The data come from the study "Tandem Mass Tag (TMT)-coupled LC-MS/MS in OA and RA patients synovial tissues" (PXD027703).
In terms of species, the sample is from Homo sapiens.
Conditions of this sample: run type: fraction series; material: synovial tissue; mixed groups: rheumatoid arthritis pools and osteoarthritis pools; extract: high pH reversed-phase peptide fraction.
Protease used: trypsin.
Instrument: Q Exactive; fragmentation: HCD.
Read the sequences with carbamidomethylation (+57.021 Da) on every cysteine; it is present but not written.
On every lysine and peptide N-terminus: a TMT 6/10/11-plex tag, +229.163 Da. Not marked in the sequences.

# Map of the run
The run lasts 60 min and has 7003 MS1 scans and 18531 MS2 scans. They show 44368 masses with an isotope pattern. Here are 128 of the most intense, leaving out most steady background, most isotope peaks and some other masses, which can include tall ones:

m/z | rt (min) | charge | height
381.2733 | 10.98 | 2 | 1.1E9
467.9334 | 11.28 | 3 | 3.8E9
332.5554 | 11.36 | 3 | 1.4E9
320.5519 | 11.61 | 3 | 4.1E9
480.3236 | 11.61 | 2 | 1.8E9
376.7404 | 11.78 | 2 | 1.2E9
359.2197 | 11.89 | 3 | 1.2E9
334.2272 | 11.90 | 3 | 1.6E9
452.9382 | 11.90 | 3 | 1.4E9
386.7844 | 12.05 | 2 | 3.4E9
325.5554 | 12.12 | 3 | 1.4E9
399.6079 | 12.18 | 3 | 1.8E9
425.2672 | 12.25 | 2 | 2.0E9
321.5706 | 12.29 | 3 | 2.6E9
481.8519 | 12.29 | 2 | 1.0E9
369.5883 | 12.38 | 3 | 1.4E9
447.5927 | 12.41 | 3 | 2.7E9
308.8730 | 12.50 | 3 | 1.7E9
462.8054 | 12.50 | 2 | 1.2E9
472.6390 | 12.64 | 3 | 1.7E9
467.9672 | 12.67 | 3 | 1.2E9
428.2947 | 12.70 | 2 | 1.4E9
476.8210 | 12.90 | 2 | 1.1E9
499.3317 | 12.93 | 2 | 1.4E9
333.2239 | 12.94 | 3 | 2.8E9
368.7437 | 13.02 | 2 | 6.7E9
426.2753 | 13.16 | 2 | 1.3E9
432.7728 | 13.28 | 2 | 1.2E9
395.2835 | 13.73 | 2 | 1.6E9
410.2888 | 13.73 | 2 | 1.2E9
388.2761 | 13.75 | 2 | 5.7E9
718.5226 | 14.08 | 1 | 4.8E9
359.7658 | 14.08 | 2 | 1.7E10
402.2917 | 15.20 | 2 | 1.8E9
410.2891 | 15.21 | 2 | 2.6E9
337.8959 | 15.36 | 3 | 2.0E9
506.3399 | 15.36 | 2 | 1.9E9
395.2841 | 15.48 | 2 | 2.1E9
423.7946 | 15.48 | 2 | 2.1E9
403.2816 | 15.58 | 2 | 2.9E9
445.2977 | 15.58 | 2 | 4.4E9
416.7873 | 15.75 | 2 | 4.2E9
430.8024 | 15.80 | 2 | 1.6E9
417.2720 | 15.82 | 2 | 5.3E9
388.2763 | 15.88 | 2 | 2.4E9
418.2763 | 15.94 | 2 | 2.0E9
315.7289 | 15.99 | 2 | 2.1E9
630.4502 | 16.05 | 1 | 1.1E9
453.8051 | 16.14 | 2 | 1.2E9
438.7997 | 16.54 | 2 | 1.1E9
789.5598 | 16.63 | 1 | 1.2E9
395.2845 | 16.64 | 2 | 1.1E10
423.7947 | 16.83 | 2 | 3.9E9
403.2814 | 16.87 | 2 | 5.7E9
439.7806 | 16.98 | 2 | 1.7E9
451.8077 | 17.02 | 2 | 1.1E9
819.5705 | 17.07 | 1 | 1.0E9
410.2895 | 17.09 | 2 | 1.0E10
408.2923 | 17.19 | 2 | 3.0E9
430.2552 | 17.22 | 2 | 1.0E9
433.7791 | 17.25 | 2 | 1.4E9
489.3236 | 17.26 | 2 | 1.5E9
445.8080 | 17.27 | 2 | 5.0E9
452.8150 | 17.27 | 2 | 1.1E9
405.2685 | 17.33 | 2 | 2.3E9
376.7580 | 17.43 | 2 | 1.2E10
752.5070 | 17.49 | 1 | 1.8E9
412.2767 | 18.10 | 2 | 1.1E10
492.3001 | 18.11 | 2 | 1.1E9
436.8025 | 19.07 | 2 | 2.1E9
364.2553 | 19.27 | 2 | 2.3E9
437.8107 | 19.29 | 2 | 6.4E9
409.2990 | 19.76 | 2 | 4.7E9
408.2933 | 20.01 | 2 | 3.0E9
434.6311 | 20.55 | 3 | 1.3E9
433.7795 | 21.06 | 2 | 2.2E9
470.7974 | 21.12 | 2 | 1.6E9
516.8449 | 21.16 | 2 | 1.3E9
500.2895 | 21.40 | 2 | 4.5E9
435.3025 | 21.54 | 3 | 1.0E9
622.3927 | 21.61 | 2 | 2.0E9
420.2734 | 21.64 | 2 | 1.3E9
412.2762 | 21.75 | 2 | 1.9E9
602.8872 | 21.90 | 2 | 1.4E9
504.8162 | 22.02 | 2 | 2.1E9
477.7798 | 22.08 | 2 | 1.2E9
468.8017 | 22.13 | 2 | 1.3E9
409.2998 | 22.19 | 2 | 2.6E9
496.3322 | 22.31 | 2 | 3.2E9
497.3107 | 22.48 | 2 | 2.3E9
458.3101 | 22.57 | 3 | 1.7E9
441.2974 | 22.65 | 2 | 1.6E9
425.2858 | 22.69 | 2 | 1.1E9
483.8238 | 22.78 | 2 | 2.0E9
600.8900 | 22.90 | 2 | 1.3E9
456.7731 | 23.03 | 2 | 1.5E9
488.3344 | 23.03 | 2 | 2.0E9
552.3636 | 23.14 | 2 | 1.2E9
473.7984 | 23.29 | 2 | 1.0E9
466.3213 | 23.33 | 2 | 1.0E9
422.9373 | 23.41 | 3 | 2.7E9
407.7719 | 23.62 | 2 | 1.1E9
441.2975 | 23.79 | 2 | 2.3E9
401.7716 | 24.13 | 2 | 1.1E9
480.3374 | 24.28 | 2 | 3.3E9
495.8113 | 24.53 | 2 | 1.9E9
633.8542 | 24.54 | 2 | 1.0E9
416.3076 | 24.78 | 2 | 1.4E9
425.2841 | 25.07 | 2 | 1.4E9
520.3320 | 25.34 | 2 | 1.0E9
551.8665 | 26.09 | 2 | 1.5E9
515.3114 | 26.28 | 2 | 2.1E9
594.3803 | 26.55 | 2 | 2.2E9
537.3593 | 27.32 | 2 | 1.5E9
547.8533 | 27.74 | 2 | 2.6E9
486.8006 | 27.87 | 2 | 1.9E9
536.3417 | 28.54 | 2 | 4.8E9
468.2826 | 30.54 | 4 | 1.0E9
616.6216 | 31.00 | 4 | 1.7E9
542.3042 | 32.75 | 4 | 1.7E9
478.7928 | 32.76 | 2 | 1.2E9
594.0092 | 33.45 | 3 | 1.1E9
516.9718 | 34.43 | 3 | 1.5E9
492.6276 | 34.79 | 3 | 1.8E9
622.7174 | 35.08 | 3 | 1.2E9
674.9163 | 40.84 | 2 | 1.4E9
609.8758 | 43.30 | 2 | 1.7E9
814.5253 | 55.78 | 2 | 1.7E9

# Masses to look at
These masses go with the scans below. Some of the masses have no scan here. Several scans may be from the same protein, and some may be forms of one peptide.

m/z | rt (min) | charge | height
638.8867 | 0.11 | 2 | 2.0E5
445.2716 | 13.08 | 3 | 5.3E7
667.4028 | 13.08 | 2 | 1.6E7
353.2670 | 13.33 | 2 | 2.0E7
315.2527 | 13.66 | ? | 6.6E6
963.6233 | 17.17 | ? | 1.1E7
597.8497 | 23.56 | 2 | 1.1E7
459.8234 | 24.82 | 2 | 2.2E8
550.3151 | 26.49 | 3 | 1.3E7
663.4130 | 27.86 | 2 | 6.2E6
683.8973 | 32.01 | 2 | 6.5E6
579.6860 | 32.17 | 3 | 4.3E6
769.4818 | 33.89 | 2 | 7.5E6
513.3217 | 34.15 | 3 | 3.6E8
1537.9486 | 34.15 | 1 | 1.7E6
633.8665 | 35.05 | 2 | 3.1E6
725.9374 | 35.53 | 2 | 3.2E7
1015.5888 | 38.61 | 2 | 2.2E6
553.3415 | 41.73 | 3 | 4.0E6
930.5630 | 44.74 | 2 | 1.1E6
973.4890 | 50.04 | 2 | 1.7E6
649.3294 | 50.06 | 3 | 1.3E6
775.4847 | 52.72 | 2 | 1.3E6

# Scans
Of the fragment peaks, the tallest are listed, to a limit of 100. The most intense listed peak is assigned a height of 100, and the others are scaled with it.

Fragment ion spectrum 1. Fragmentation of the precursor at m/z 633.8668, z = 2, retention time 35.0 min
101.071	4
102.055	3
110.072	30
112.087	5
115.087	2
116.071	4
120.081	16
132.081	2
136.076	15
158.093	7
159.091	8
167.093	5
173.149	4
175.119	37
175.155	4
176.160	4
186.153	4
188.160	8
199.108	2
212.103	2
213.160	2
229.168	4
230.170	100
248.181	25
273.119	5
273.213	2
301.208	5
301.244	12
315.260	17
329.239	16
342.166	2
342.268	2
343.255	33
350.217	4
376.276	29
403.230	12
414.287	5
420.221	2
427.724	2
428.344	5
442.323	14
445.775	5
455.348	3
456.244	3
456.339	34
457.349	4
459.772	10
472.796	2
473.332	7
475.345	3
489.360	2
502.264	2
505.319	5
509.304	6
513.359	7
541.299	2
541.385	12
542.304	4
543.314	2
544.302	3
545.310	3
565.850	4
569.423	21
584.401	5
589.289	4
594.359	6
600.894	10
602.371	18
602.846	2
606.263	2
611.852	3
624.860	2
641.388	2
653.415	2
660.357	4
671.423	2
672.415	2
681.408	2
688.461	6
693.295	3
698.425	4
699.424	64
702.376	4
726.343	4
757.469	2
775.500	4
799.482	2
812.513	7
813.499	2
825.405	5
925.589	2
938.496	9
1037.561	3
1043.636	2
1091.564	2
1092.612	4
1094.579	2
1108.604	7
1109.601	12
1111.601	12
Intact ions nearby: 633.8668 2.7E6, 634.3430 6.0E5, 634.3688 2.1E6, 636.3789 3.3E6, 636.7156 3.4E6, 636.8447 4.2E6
Peaks accounted for:
- y1 +R, 175.119
- y6, 726.343
- y7 +V, 825.405
- y8 +L, 938.496
- b1 +V, 329.239
- b2 +L, 442.323
- b4 +VF, 688.461
- b5 +S, 775.500
- b8 +TTD, 1092.612
- y1-NH3, 158.093
- y2-NH3, 273.119
- a1, 301.244
- precursor-H2O++, 624.860
- Imm-R-NH3, 112.087
- Imm-F, 120.081
- whole tag, 230.170
Sequence: VLVFSTTDR
Probability: 0.99

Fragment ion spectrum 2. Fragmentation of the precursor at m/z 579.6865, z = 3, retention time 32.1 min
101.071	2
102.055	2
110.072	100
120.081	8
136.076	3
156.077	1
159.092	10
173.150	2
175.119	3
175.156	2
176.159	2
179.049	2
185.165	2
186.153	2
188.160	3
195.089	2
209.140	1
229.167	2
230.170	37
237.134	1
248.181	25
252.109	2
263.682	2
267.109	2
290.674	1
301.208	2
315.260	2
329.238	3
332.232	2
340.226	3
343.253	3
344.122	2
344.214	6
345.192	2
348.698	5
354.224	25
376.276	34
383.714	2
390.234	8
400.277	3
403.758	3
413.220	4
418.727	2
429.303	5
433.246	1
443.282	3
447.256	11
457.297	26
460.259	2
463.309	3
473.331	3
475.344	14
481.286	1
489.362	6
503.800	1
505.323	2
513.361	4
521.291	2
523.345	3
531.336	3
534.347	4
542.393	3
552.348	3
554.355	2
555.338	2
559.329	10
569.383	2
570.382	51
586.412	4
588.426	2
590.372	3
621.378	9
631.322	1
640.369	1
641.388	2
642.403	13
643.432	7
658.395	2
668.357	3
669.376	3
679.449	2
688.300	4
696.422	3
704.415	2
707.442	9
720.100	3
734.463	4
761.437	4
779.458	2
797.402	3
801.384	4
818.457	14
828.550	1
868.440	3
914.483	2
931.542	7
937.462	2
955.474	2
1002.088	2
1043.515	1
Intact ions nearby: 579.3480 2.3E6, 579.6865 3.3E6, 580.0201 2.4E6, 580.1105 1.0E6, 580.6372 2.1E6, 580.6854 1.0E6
Peaks accounted for:
- y1 +K, 376.276
- y2 +V, 475.344
- y3 +D, 590.372
- y4 +N, 704.415
- y5 +G, 761.437
- y6 +G, 818.457
- y7 +I, 931.542
- b1 +N, 344.214
- b2 +I, 457.297
- b3 +I, 570.382
- b4 +H, 707.442
- b4++, 354.224
- b5++ +V, 403.758
- a2, 429.303
- a4, 679.449
- int. HV-CO, 209.140
- int. HV, 237.134
- int. GGND, 344.122
- Imm-H, 110.072
- whole tag, 230.170
Sequence: NIIHVIGGNDVK
Probability: 0.99
Probably co-isolated: AVIEHNLLSASK (3+), giving b2 400.277, y2 463.309, b3 513.361, y3 534.347, y4 621.378, b4 642.403, y5 734.463, b5 779.458

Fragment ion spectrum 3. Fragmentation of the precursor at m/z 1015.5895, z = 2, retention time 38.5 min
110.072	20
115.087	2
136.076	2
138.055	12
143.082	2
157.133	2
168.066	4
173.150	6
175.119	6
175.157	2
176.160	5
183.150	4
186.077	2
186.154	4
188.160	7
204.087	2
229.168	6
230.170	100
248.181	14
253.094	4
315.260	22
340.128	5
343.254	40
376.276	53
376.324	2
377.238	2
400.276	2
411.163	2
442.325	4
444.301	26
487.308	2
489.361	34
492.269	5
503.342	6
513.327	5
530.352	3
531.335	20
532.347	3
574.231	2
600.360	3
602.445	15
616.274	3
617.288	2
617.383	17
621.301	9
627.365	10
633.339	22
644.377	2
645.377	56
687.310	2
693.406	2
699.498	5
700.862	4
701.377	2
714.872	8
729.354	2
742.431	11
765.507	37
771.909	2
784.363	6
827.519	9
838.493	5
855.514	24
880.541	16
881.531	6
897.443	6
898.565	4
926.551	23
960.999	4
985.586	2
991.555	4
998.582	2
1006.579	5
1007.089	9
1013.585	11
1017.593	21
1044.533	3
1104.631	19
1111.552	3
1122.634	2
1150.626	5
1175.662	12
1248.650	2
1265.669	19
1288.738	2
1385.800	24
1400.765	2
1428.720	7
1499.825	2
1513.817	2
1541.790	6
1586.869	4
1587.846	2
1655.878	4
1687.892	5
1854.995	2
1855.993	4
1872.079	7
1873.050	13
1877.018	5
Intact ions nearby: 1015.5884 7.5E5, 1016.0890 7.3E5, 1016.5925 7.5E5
Peaks accounted for:
- y1 +K, 376.276
- y2 +L, 489.361
- y3 +I, 602.445
- y4 +Y, 765.507
- y5 +D, 880.541
- y6 +H, 1017.593
- y7 +S, 1104.631
- y8 +A, 1175.662
- y9 +L, 1288.738
- y10 +P, 1385.800
- y10++, 693.406
- y12 +SN, 1586.869
- b1 +L, 343.254
- b2 +T, 444.301
- b3 +S, 531.335
- b4 +N, 645.377
- b5 +P, 742.431
- b6 +L, 855.514
- b7 +A, 926.551
- b8 +S, 1013.585
- b10 +HD, 1265.669
- b10++, 633.339
- b11 +Y, 1428.720
- b11++, 714.872
- b3-H2O, 513.327
- b4-H2O, 627.365
- b6-NH3, 838.493
- b10-NH3, 1248.650
- a1, 315.260
- a3, 503.342
- a4, 617.383
- a6, 827.519
- a8, 985.586
- precursor-H2O++, 1006.579
- int. HD, 253.094
- int. SHD, 340.128
- int. ASHD, 411.163
- int. PLASHD, 621.301
- Imm-H, 110.072
- Imm-Y, 136.076
- whole tag, 230.170
- precursor-H2O++ iso1, 1007.089
Sequence: LTSNPLASHDYILK
Probability: 0.99

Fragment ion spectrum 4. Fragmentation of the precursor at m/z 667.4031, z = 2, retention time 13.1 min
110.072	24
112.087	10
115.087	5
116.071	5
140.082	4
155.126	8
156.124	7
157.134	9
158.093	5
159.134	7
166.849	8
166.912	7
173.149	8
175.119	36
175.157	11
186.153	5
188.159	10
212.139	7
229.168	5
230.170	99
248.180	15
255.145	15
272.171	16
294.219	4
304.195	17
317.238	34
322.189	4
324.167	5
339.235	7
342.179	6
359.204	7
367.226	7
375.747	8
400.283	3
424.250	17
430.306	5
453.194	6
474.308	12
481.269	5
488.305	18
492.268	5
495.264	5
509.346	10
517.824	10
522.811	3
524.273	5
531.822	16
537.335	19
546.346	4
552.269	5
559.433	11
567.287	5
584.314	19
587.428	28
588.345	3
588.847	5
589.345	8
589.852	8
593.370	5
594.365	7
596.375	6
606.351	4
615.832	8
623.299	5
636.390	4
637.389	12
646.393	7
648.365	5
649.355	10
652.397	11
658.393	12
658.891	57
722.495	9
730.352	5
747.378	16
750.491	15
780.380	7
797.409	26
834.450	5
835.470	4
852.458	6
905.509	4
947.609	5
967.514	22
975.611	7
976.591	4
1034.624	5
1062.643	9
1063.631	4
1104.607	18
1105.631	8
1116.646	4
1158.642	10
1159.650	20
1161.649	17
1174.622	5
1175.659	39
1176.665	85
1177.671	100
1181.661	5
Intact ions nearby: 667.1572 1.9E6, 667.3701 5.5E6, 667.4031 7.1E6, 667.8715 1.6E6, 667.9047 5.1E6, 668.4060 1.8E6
Peaks accounted for:
- y1 +R, 175.119
- y2 +P, 272.171
- y3 +S, 359.204
- y5 +PQ, 584.314
- y6 +Y, 747.378
- b1 +K, 587.428
- b2 +Y, 750.491
- b4 +PQ, 975.611
- b4++, 488.305
- b5 +S, 1062.643
- b5++, 531.822
- y1-NH3, 158.093
- y2-NH3, 255.145
- y3-NH3, 342.179
- y5-NH3, 567.287
- y6-NH3, 730.352
- b5-H2O++, 522.811
- a1, 559.433
- a2, 722.495
- a4, 947.609
- precursor-H2O++, 658.393
- precursor-NH3++, 658.891
- Imm-R-NH3, 112.087
- whole tag, 230.170
Sequence: KYPQSPR
Probability: 0.95

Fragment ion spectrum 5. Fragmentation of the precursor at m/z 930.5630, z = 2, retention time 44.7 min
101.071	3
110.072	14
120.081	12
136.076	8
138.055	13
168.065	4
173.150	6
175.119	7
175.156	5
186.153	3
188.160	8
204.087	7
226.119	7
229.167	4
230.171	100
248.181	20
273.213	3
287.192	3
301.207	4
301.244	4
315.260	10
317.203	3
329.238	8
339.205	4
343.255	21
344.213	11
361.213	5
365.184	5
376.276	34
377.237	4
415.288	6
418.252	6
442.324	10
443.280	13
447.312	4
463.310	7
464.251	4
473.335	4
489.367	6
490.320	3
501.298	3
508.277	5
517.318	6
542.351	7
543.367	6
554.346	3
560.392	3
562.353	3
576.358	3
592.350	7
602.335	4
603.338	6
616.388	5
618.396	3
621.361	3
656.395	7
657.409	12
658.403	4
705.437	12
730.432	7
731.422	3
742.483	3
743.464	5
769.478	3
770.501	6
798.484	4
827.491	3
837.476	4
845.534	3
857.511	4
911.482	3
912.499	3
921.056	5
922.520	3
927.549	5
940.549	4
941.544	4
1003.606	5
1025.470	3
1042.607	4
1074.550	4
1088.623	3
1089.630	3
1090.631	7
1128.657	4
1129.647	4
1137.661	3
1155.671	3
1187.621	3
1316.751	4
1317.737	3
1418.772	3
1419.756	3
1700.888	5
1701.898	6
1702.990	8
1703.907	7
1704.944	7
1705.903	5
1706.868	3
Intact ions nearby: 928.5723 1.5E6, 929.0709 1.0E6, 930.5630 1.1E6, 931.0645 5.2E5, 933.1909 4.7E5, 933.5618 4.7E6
Peaks accounted for:
- y1 +K, 376.276
- y2 +L, 489.367
- y3 +E, 618.396
- y4 +S, 705.437
- y7 +GQL, 1003.606
- y8 +S, 1090.631
- y10 +NL, 1317.737
- b1 +L, 343.255
- b2 +V, 442.324
- b3 +T, 543.367
- b4 +N, 657.409
- b5 +L, 770.501
- b8 +SGQ, 1042.607
- b9 +L, 1155.671
- b9-H2O, 1137.661
- a1, 315.260
- Imm-Q, 101.071
- whole tag, 230.171
Sequence: LVTNLSGQLSELK
Probability: 0.99

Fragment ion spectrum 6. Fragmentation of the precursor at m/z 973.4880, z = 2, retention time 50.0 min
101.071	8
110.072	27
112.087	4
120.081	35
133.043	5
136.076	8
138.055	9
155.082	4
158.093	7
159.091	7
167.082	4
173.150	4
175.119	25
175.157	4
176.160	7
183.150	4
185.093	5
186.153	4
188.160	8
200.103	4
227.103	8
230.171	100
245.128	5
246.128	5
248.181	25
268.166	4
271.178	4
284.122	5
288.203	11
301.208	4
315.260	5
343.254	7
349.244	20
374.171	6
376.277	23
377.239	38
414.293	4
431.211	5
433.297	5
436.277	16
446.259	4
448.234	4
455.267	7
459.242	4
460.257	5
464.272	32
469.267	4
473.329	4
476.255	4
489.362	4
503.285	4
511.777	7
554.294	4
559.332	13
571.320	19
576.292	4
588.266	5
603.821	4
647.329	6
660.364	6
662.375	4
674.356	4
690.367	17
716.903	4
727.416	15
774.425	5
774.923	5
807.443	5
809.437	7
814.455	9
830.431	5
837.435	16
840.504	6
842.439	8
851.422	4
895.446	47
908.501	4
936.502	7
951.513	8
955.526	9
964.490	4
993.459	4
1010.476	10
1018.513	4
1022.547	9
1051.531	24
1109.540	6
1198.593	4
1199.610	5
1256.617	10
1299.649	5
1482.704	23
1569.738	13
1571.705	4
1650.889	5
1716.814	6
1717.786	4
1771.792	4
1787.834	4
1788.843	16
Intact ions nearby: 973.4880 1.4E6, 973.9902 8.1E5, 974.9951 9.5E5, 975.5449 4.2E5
Peaks accounted for:
- y1 +R, 175.119
- y2 +L, 288.203
- y3 +C, 448.234
- y4 +Q, 576.292
- y5 +A, 647.329
- y7 +FT, 895.446
- y8 +D, 1010.476
- y9 +V, 1109.540
- y10 +F, 1256.617
- y12 +PE, 1482.704
- y13 +S, 1569.738
- b1 +F, 377.239
- b2 +S, 464.272
- b4 +PE, 690.367
- b5 +F, 837.435
- b6 +V, 936.502
- b7 +D, 1051.531
- b8 +F, 1198.593
- b9 +T, 1299.649
- y1-NH3, 158.093
- y2-NH3, 271.178
- y3-NH3, 431.211
- b2-H2O, 446.259
- a1, 349.244
- a2, 436.277
- a4, 662.375
- a5, 809.437
- precursor-H2O++, 964.490
- int. SP-H2O, 167.082
- int. SP, 185.093
- int. AQ, 200.103
- int. PE, 227.103
- int. PEF, 374.171
- int. PEFVD, 588.266
- Imm-Q, 101.071
- Imm-R-NH3, 112.087
- Imm-F, 120.081
- Imm-C(cam), 133.043
- whole tag, 230.171
Sequence: FSPEFVDFTAQCLR
Probability: 0.99

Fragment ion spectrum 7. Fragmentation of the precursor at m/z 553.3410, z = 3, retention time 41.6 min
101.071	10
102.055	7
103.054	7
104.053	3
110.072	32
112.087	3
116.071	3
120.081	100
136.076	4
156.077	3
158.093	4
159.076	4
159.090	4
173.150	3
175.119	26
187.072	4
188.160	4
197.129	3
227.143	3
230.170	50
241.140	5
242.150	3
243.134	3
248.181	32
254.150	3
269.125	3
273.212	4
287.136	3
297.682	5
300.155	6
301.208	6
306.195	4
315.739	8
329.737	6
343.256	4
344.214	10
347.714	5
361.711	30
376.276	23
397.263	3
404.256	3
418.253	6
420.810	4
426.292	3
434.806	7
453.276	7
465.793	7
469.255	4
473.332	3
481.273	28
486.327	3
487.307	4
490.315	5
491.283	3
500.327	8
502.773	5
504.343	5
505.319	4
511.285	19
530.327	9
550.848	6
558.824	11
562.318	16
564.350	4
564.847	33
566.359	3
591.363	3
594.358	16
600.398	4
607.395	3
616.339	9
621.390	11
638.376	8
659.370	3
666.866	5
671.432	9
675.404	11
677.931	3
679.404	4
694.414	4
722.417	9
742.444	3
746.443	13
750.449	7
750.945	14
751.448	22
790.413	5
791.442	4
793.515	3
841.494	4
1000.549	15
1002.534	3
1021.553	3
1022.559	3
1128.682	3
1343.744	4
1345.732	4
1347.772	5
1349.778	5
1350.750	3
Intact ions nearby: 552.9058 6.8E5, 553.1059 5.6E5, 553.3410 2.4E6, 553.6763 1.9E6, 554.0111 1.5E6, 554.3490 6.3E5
Peaks accounted for:
- y1 +R, 175.119
- y4 +LIE, 530.327
- y5 +E, 659.370
- y6 +M, 790.413
- y8 +PL, 1000.549
- y9++ +K, 679.404
- y9+++, 453.276
- b1 +A, 301.208
- b2++ +K, 329.737
- b4++ +PL, 434.806
- b5++ +M, 500.327
- b6 +E, 1128.682
- b6++, 564.847
- b7++ +L, 621.390
- b8++ +I, 677.931
- y1-NH3, 158.093
- y2-NH3, 287.136
- b4-NH3++, 426.292
- a1, 273.212
- Imm-E, 102.055
- Imm-M, 104.053
- Imm-R-NH3, 112.087
- whole tag, 230.170
Sequence: AKPLMELIER
Probability: 0.99

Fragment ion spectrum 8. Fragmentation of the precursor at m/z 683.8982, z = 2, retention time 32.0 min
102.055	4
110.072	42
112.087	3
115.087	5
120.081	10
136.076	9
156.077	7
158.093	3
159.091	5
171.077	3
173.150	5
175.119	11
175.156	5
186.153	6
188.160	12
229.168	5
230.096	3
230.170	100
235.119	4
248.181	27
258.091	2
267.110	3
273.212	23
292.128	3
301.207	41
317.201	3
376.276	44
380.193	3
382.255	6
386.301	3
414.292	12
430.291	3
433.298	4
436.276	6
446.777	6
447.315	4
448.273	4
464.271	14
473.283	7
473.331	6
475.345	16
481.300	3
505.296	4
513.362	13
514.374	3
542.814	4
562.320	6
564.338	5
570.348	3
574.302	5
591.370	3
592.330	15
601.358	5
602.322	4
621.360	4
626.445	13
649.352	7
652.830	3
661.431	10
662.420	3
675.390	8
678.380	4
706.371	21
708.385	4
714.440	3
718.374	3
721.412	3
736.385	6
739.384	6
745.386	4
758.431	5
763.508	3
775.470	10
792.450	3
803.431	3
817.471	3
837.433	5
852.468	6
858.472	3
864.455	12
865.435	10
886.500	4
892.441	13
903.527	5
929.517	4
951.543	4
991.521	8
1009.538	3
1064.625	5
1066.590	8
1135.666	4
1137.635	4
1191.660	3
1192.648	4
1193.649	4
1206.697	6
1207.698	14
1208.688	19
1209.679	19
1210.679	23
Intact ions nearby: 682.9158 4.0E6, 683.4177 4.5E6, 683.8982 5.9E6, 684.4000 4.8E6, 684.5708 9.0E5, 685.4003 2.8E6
Peaks accounted for:
- y1 +K, 376.276
- y2 +V, 475.345
- y4 +NW, 775.470
- y5 +Q, 903.527
- y6 +Y, 1066.590
- b1 +A, 301.207
- b2 +Y, 464.271
- b3 +Q, 592.330
- b4 +N, 706.371
- b6 +WV, 991.521
- y5-NH3, 886.500
- a1, 273.212
- a2, 436.276
- a3, 564.338
- a4, 678.380
- precursor-NH3++, 675.390
- Imm-Y, 136.076
- Imm-W, 159.091
- whole tag, 230.170
Sequence: AYQNWVK
Probability: 0.99

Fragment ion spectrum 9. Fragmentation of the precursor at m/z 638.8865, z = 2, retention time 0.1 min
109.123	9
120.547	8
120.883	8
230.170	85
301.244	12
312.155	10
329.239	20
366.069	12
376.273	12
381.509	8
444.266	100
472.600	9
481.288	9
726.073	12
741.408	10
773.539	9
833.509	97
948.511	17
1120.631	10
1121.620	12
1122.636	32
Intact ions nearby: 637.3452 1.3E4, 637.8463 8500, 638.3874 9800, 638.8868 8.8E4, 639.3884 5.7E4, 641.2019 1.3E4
Peaks accounted for: nothing assigned
Sequence: unassigned

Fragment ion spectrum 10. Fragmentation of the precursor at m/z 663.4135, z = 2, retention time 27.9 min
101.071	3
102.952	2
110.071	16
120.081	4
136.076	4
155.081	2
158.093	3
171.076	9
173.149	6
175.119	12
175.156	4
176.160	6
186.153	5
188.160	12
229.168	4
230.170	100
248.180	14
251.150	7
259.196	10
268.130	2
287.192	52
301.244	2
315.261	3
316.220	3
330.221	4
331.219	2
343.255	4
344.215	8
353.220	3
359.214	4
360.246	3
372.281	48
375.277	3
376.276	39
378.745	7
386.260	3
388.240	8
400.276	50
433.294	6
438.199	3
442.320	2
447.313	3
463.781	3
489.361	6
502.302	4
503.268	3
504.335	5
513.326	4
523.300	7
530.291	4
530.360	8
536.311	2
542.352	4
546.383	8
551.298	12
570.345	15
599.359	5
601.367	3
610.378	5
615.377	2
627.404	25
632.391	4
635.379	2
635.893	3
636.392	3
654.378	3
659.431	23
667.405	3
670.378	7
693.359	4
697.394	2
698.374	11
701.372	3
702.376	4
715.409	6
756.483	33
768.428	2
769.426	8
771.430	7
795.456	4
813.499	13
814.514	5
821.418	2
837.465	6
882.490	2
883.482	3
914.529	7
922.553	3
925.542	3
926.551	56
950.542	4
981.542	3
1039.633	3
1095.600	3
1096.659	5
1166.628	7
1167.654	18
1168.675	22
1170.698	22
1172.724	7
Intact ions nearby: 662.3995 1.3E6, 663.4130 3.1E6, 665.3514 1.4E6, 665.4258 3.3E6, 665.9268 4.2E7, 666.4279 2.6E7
Peaks accounted for: nothing assigned
Sequence: unidentified

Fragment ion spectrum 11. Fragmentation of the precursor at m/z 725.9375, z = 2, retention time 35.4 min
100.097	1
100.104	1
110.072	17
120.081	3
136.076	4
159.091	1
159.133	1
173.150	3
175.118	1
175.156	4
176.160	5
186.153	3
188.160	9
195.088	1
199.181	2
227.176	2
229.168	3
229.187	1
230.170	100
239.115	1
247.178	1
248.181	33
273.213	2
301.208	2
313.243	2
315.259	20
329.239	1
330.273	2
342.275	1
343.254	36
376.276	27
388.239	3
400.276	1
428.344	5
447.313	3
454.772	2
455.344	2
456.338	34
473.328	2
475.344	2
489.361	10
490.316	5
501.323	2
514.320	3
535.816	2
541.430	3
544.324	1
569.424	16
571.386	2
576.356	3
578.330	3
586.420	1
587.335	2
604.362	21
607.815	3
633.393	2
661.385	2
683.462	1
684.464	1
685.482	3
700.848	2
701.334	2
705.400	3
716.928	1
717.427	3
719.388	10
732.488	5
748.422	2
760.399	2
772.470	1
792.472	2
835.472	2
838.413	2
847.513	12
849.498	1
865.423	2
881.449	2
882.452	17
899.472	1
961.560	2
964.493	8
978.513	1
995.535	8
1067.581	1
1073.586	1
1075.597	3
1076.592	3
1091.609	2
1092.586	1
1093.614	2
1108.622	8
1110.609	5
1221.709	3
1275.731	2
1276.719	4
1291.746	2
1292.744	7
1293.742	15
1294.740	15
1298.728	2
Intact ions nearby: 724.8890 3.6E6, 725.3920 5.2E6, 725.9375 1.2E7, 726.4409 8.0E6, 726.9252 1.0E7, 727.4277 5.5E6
Peaks accounted for:
- y1 +K, 376.276
- y2 +N, 490.316
- y3 +N, 604.362
- y4 +D, 719.388
- y5 +Y, 882.452
- y6 +I, 995.535
- y7 +L, 1108.622
- b1 +L, 343.254
- b2 +L, 456.338
- b3 +I, 569.424
- b4 +Y, 732.488
- b5 +D, 847.513
- b6 +N, 961.560
- b7 +N, 1075.597
- y3-NH3, 587.335
- y5-NH3, 865.423
- y6-NH3, 978.513
- a1, 315.259
- a2, 428.344
- a3, 541.430
- precursor-H2O++, 716.928
- precursor-NH3++, 717.427
- int. LI-CO, 199.181
- int. LI, 227.176
- Imm-Y, 136.076
- whole tag, 230.170
- b7 iso1, 1076.592
Sequence: LLIYDNNK
Probability: 0.99
Probably co-isolated: IGNFSTDIK (2+), giving b2 400.276, y2 489.361, b3 514.320, b4 661.385, b5 748.422, b7 964.493

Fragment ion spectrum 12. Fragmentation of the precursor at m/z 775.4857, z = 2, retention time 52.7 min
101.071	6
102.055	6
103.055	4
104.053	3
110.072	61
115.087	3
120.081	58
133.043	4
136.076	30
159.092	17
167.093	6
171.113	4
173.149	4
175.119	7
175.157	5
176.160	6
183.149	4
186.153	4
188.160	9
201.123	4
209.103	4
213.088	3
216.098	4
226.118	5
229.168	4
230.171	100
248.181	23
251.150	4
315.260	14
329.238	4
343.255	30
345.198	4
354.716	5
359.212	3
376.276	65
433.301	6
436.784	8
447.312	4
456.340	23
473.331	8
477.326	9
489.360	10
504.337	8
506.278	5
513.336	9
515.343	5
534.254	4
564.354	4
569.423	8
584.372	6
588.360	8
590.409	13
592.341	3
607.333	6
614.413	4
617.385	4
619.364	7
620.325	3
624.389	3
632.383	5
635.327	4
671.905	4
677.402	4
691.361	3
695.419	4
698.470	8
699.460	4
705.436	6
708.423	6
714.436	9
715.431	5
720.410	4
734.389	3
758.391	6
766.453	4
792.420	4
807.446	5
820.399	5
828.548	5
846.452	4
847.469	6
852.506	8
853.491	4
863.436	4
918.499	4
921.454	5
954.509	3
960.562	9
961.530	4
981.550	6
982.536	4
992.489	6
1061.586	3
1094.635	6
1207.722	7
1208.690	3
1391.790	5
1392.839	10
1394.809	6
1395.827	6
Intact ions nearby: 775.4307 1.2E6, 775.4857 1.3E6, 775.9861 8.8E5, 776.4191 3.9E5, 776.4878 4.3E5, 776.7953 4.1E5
Peaks accounted for:
- y1 +K, 376.276
- y2 +L, 489.360
- y3 +T, 590.409
- y4 +D, 705.436
- y5 +F, 852.506
- y6 +E, 981.550
- y7 +I, 1094.635
- y8 +L, 1207.722
- b1 +I, 343.255
- b2 +L, 456.340
- b3 +I, 569.423
- b4 +E, 698.470
- b6 +FD, 960.562
- a1, 315.260
- Imm-E, 102.055
- Imm-F, 120.081
- whole tag, 230.171
Sequence: ILIEFDTLK
Probability: 0.99

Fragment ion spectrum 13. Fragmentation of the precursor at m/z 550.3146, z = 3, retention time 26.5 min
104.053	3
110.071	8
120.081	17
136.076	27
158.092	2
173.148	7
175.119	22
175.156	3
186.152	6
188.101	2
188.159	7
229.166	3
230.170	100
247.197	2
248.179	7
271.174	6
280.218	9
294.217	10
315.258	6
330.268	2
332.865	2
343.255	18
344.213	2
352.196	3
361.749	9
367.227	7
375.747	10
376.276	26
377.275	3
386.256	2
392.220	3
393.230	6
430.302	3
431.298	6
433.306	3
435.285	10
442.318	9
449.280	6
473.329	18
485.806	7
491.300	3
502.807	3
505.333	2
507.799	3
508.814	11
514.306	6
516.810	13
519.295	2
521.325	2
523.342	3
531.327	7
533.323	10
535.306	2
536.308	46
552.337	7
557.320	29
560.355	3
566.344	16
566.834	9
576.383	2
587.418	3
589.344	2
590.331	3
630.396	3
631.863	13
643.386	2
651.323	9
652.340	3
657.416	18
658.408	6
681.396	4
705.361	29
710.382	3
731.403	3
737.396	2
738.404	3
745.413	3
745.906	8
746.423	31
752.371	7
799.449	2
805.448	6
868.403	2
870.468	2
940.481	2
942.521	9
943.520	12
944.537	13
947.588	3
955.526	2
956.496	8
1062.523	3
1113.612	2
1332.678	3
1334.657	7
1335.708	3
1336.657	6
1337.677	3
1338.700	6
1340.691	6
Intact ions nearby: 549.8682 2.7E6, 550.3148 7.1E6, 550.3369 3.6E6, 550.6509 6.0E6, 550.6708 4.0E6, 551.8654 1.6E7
Peaks accounted for:
- y1 +K, 376.276
- y2 +C, 536.308
- y3 +N(deam), 651.323
- y4 +T, 752.371
- y6 +YF, 1062.523
- b1 +K, 587.418
- b1++, 294.217
- b2++ +Y, 375.747
- b3++ +F, 449.280
- b5 +TN(deam), 1113.612
- b5++, 557.320
- b4-NH3++, 491.300
- Imm-F, 120.081
- Imm-Y, 136.076
- whole tag, 230.170
Sequence: KYFTN(deam)CK
Probability: 0.99

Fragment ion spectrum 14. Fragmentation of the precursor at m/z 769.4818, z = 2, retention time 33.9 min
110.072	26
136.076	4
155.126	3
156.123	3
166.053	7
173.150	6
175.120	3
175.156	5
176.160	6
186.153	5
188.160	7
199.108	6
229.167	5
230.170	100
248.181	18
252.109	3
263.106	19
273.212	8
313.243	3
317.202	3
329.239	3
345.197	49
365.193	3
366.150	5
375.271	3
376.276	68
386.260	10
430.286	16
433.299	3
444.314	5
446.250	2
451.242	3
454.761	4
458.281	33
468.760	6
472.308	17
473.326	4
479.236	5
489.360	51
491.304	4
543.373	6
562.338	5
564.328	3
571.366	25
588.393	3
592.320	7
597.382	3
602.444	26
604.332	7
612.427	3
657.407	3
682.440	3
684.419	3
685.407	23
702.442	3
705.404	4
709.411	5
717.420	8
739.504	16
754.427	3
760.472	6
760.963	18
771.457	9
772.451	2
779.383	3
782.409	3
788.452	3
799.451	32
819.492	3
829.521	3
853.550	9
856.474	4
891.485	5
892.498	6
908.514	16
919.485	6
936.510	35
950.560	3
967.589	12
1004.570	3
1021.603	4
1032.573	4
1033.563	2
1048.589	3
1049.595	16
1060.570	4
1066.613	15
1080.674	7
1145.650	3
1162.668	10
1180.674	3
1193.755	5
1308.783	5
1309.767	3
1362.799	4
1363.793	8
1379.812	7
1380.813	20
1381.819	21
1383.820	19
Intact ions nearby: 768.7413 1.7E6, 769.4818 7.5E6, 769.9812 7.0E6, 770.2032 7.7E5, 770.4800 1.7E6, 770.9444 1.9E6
Peaks accounted for:
- y1 +K, 376.276
- y2 +L, 489.360
- y3 +I, 602.444
- y4 +H, 739.504
- y5 +N, 853.550
- y6 +N, 967.589
- y7 +L, 1080.674
- y8 +L, 1193.755
- y8++, 597.382
- b1 +D, 345.197
- b2 +L, 458.281
- b3 +L, 571.366
- b4 +N, 685.407
- b5 +N, 799.451
- b6 +H, 936.510
- b6++, 468.760
- b7 +I, 1049.595
- b8 +L, 1162.668
- y6-NH3, 950.560
- b6-NH3, 919.485
- b7-NH3, 1032.573
- b8-NH3, 1145.650
- a1, 317.202
- a2, 430.286
- a3, 543.373
- a5, 771.457
- a6, 908.514
- a7, 1021.603
- precursor-H2O++, 760.472
- precursor-NH3++, 760.963
- int. NH, 252.109
- int. NHI, 365.193
- int. NNH, 366.150
- int. LNNH, 479.236
- Imm-H, 110.072
- whole tag, 230.170
Sequence: DLLNNHILK
Probability: 0.90

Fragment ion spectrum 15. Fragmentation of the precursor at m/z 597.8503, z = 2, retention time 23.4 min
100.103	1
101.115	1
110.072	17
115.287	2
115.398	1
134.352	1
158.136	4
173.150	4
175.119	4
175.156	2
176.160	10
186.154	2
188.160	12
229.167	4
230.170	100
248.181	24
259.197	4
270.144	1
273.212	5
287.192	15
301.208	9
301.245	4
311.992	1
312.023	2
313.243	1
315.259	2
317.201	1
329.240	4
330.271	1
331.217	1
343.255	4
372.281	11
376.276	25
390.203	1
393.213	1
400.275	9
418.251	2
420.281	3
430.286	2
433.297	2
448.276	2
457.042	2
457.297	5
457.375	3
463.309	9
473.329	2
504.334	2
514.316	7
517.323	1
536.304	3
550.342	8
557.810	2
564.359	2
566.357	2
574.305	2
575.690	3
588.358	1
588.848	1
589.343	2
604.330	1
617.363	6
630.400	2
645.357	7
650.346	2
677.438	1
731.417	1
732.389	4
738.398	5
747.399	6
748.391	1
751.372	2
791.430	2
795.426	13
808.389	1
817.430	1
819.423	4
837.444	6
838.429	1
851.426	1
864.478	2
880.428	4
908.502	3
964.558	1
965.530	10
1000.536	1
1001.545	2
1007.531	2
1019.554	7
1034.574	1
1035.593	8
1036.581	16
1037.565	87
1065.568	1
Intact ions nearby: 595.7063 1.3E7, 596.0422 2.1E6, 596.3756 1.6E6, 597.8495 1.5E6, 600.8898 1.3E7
Peaks accounted for:
- y1 +K, 376.276
- y2 +S, 463.309
- y3 +S, 550.342
- y5 +GM, 738.398
- y6 +G, 795.426
- y7 +L, 908.502
- b1 +G, 287.192
- b2 +L, 400.275
- b3 +G, 457.297
- b4 +G, 514.316
- b5 +M, 645.357
- b6 +S, 732.389
- b7 +S, 819.423
- a1, 259.197
- a2, 372.281
- a5, 617.363
- a7, 791.430
- precursor-H2O++, 588.848
- precursor-NH3++, 589.343
- whole tag, 230.170
Sequence: GLGGMSSK
Probability: 0.99

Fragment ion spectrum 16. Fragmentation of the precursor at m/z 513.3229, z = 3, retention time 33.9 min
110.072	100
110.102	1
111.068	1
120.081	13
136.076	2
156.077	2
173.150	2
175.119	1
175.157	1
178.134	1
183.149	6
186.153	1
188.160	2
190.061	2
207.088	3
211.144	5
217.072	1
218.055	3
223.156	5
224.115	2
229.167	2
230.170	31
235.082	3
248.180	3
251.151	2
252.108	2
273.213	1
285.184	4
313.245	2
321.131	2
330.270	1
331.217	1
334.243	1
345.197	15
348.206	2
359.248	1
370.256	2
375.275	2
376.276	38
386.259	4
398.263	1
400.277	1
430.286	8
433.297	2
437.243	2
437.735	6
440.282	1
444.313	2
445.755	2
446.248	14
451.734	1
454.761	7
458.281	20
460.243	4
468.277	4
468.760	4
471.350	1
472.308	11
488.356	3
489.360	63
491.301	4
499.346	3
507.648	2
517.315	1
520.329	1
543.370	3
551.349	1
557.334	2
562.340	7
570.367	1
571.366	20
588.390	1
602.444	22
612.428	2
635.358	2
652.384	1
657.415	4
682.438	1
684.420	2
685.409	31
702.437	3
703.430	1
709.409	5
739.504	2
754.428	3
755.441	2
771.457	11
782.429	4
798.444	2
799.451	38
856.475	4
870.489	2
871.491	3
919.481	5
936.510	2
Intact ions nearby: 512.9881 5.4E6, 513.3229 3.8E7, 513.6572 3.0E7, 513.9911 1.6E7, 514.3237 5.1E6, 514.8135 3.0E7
The same neutral mass as scan 14, at another charge and at about the same time. Recurring here: that scan's b4, b5, b6, b6++, y1, y2, y3 and y4.
Peaks accounted for:
- y1 +K, 376.276
- y2 +L, 489.360
- y3 +I, 602.444
- y4 +H, 739.504
- y4++, 370.256
- b1 +D, 345.197
- b2 +L, 458.281
- b3 +L, 571.366
- b4 +N, 685.409
- b5 +N, 799.451
- b6 +H, 936.510
- b6++, 468.760
- y1-NH3, 359.248
- y2-H2O, 471.350
- b5-NH3, 782.429
- b6-NH3, 919.481
- b6-NH3++, 460.243
- a2, 430.286
- a3, 543.370
- a4, 657.415
- a5, 771.457
- precursor-NH3+++, 507.648
- int. HI-CO, 223.156
- int. NH-CO, 224.115
- int. HI, 251.151
- int. NH, 252.108
- Imm-H, 110.072
- whole tag, 230.170
Sequence: DLLNNHILK
Probability: 0.99

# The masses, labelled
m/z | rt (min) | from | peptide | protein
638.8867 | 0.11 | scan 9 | unknown | -
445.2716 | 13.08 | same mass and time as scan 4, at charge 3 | KYPQSPR | ASPH
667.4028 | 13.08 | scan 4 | KYPQSPR | ASPH
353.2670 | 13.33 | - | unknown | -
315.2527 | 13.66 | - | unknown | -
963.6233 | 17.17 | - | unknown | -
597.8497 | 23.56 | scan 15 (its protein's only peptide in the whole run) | GLGGMSSK | PADI2 (rests on one peptide)
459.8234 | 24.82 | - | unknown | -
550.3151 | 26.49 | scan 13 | KYFTN(deam)CK | TGFBI
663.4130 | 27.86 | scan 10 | unknown | -
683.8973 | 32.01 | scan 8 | AYQNWVK | ECE1
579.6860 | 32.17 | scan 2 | NIIHVIGGNDVK | PARP14
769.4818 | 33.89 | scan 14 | DLLNNHILK | TGFBI
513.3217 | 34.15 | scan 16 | DLLNNHILK | TGFBI
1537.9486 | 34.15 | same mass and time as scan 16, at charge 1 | DLLNNHILK | TGFBI
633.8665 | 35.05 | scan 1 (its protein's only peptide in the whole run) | VLVFSTTDR | RAB23 (rests on one peptide)
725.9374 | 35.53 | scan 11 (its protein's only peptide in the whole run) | LLIYDNNK | IGLV1-51 (rests on one peptide)
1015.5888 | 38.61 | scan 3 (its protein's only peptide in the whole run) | LTSNPLASHDYILK | ERGIC1 (rests on one peptide)
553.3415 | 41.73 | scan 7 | AKPLMELIER | ECE1
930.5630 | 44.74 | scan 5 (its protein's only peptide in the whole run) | LVTNLSGQLSELK | ITPR1 (rests on one peptide)
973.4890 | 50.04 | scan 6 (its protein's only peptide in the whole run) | FSPEFVDFTAQCLR | MAP2K3 (rests on one peptide)
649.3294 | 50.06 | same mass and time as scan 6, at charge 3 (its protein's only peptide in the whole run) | FSPEFVDFTAQCLR | MAP2K3 (rests on one peptide)
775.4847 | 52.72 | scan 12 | ILIEFDTLK | PARP14

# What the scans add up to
- Scans 2 and 12: 2 peptides of Protein mono-ADP-ribosyltransferase PARP14 (PARP14, Q460N5). These scans cover residues 422-430 and 1297-1308 of its 1801 residues.
- Scans 7 and 8: 2 peptides of Endothelin-converting enzyme 1 (ECE1, P42892). These scans cover residues 196-205 and 681-687 of its 770 residues.
- Scans 13, 14 and 16: 2 peptides of Transforming growth factor-beta-induced protein ig-h3 (TGFBI, Q15582). These scans cover residues 60-66 and 305-313 of its 683 residues.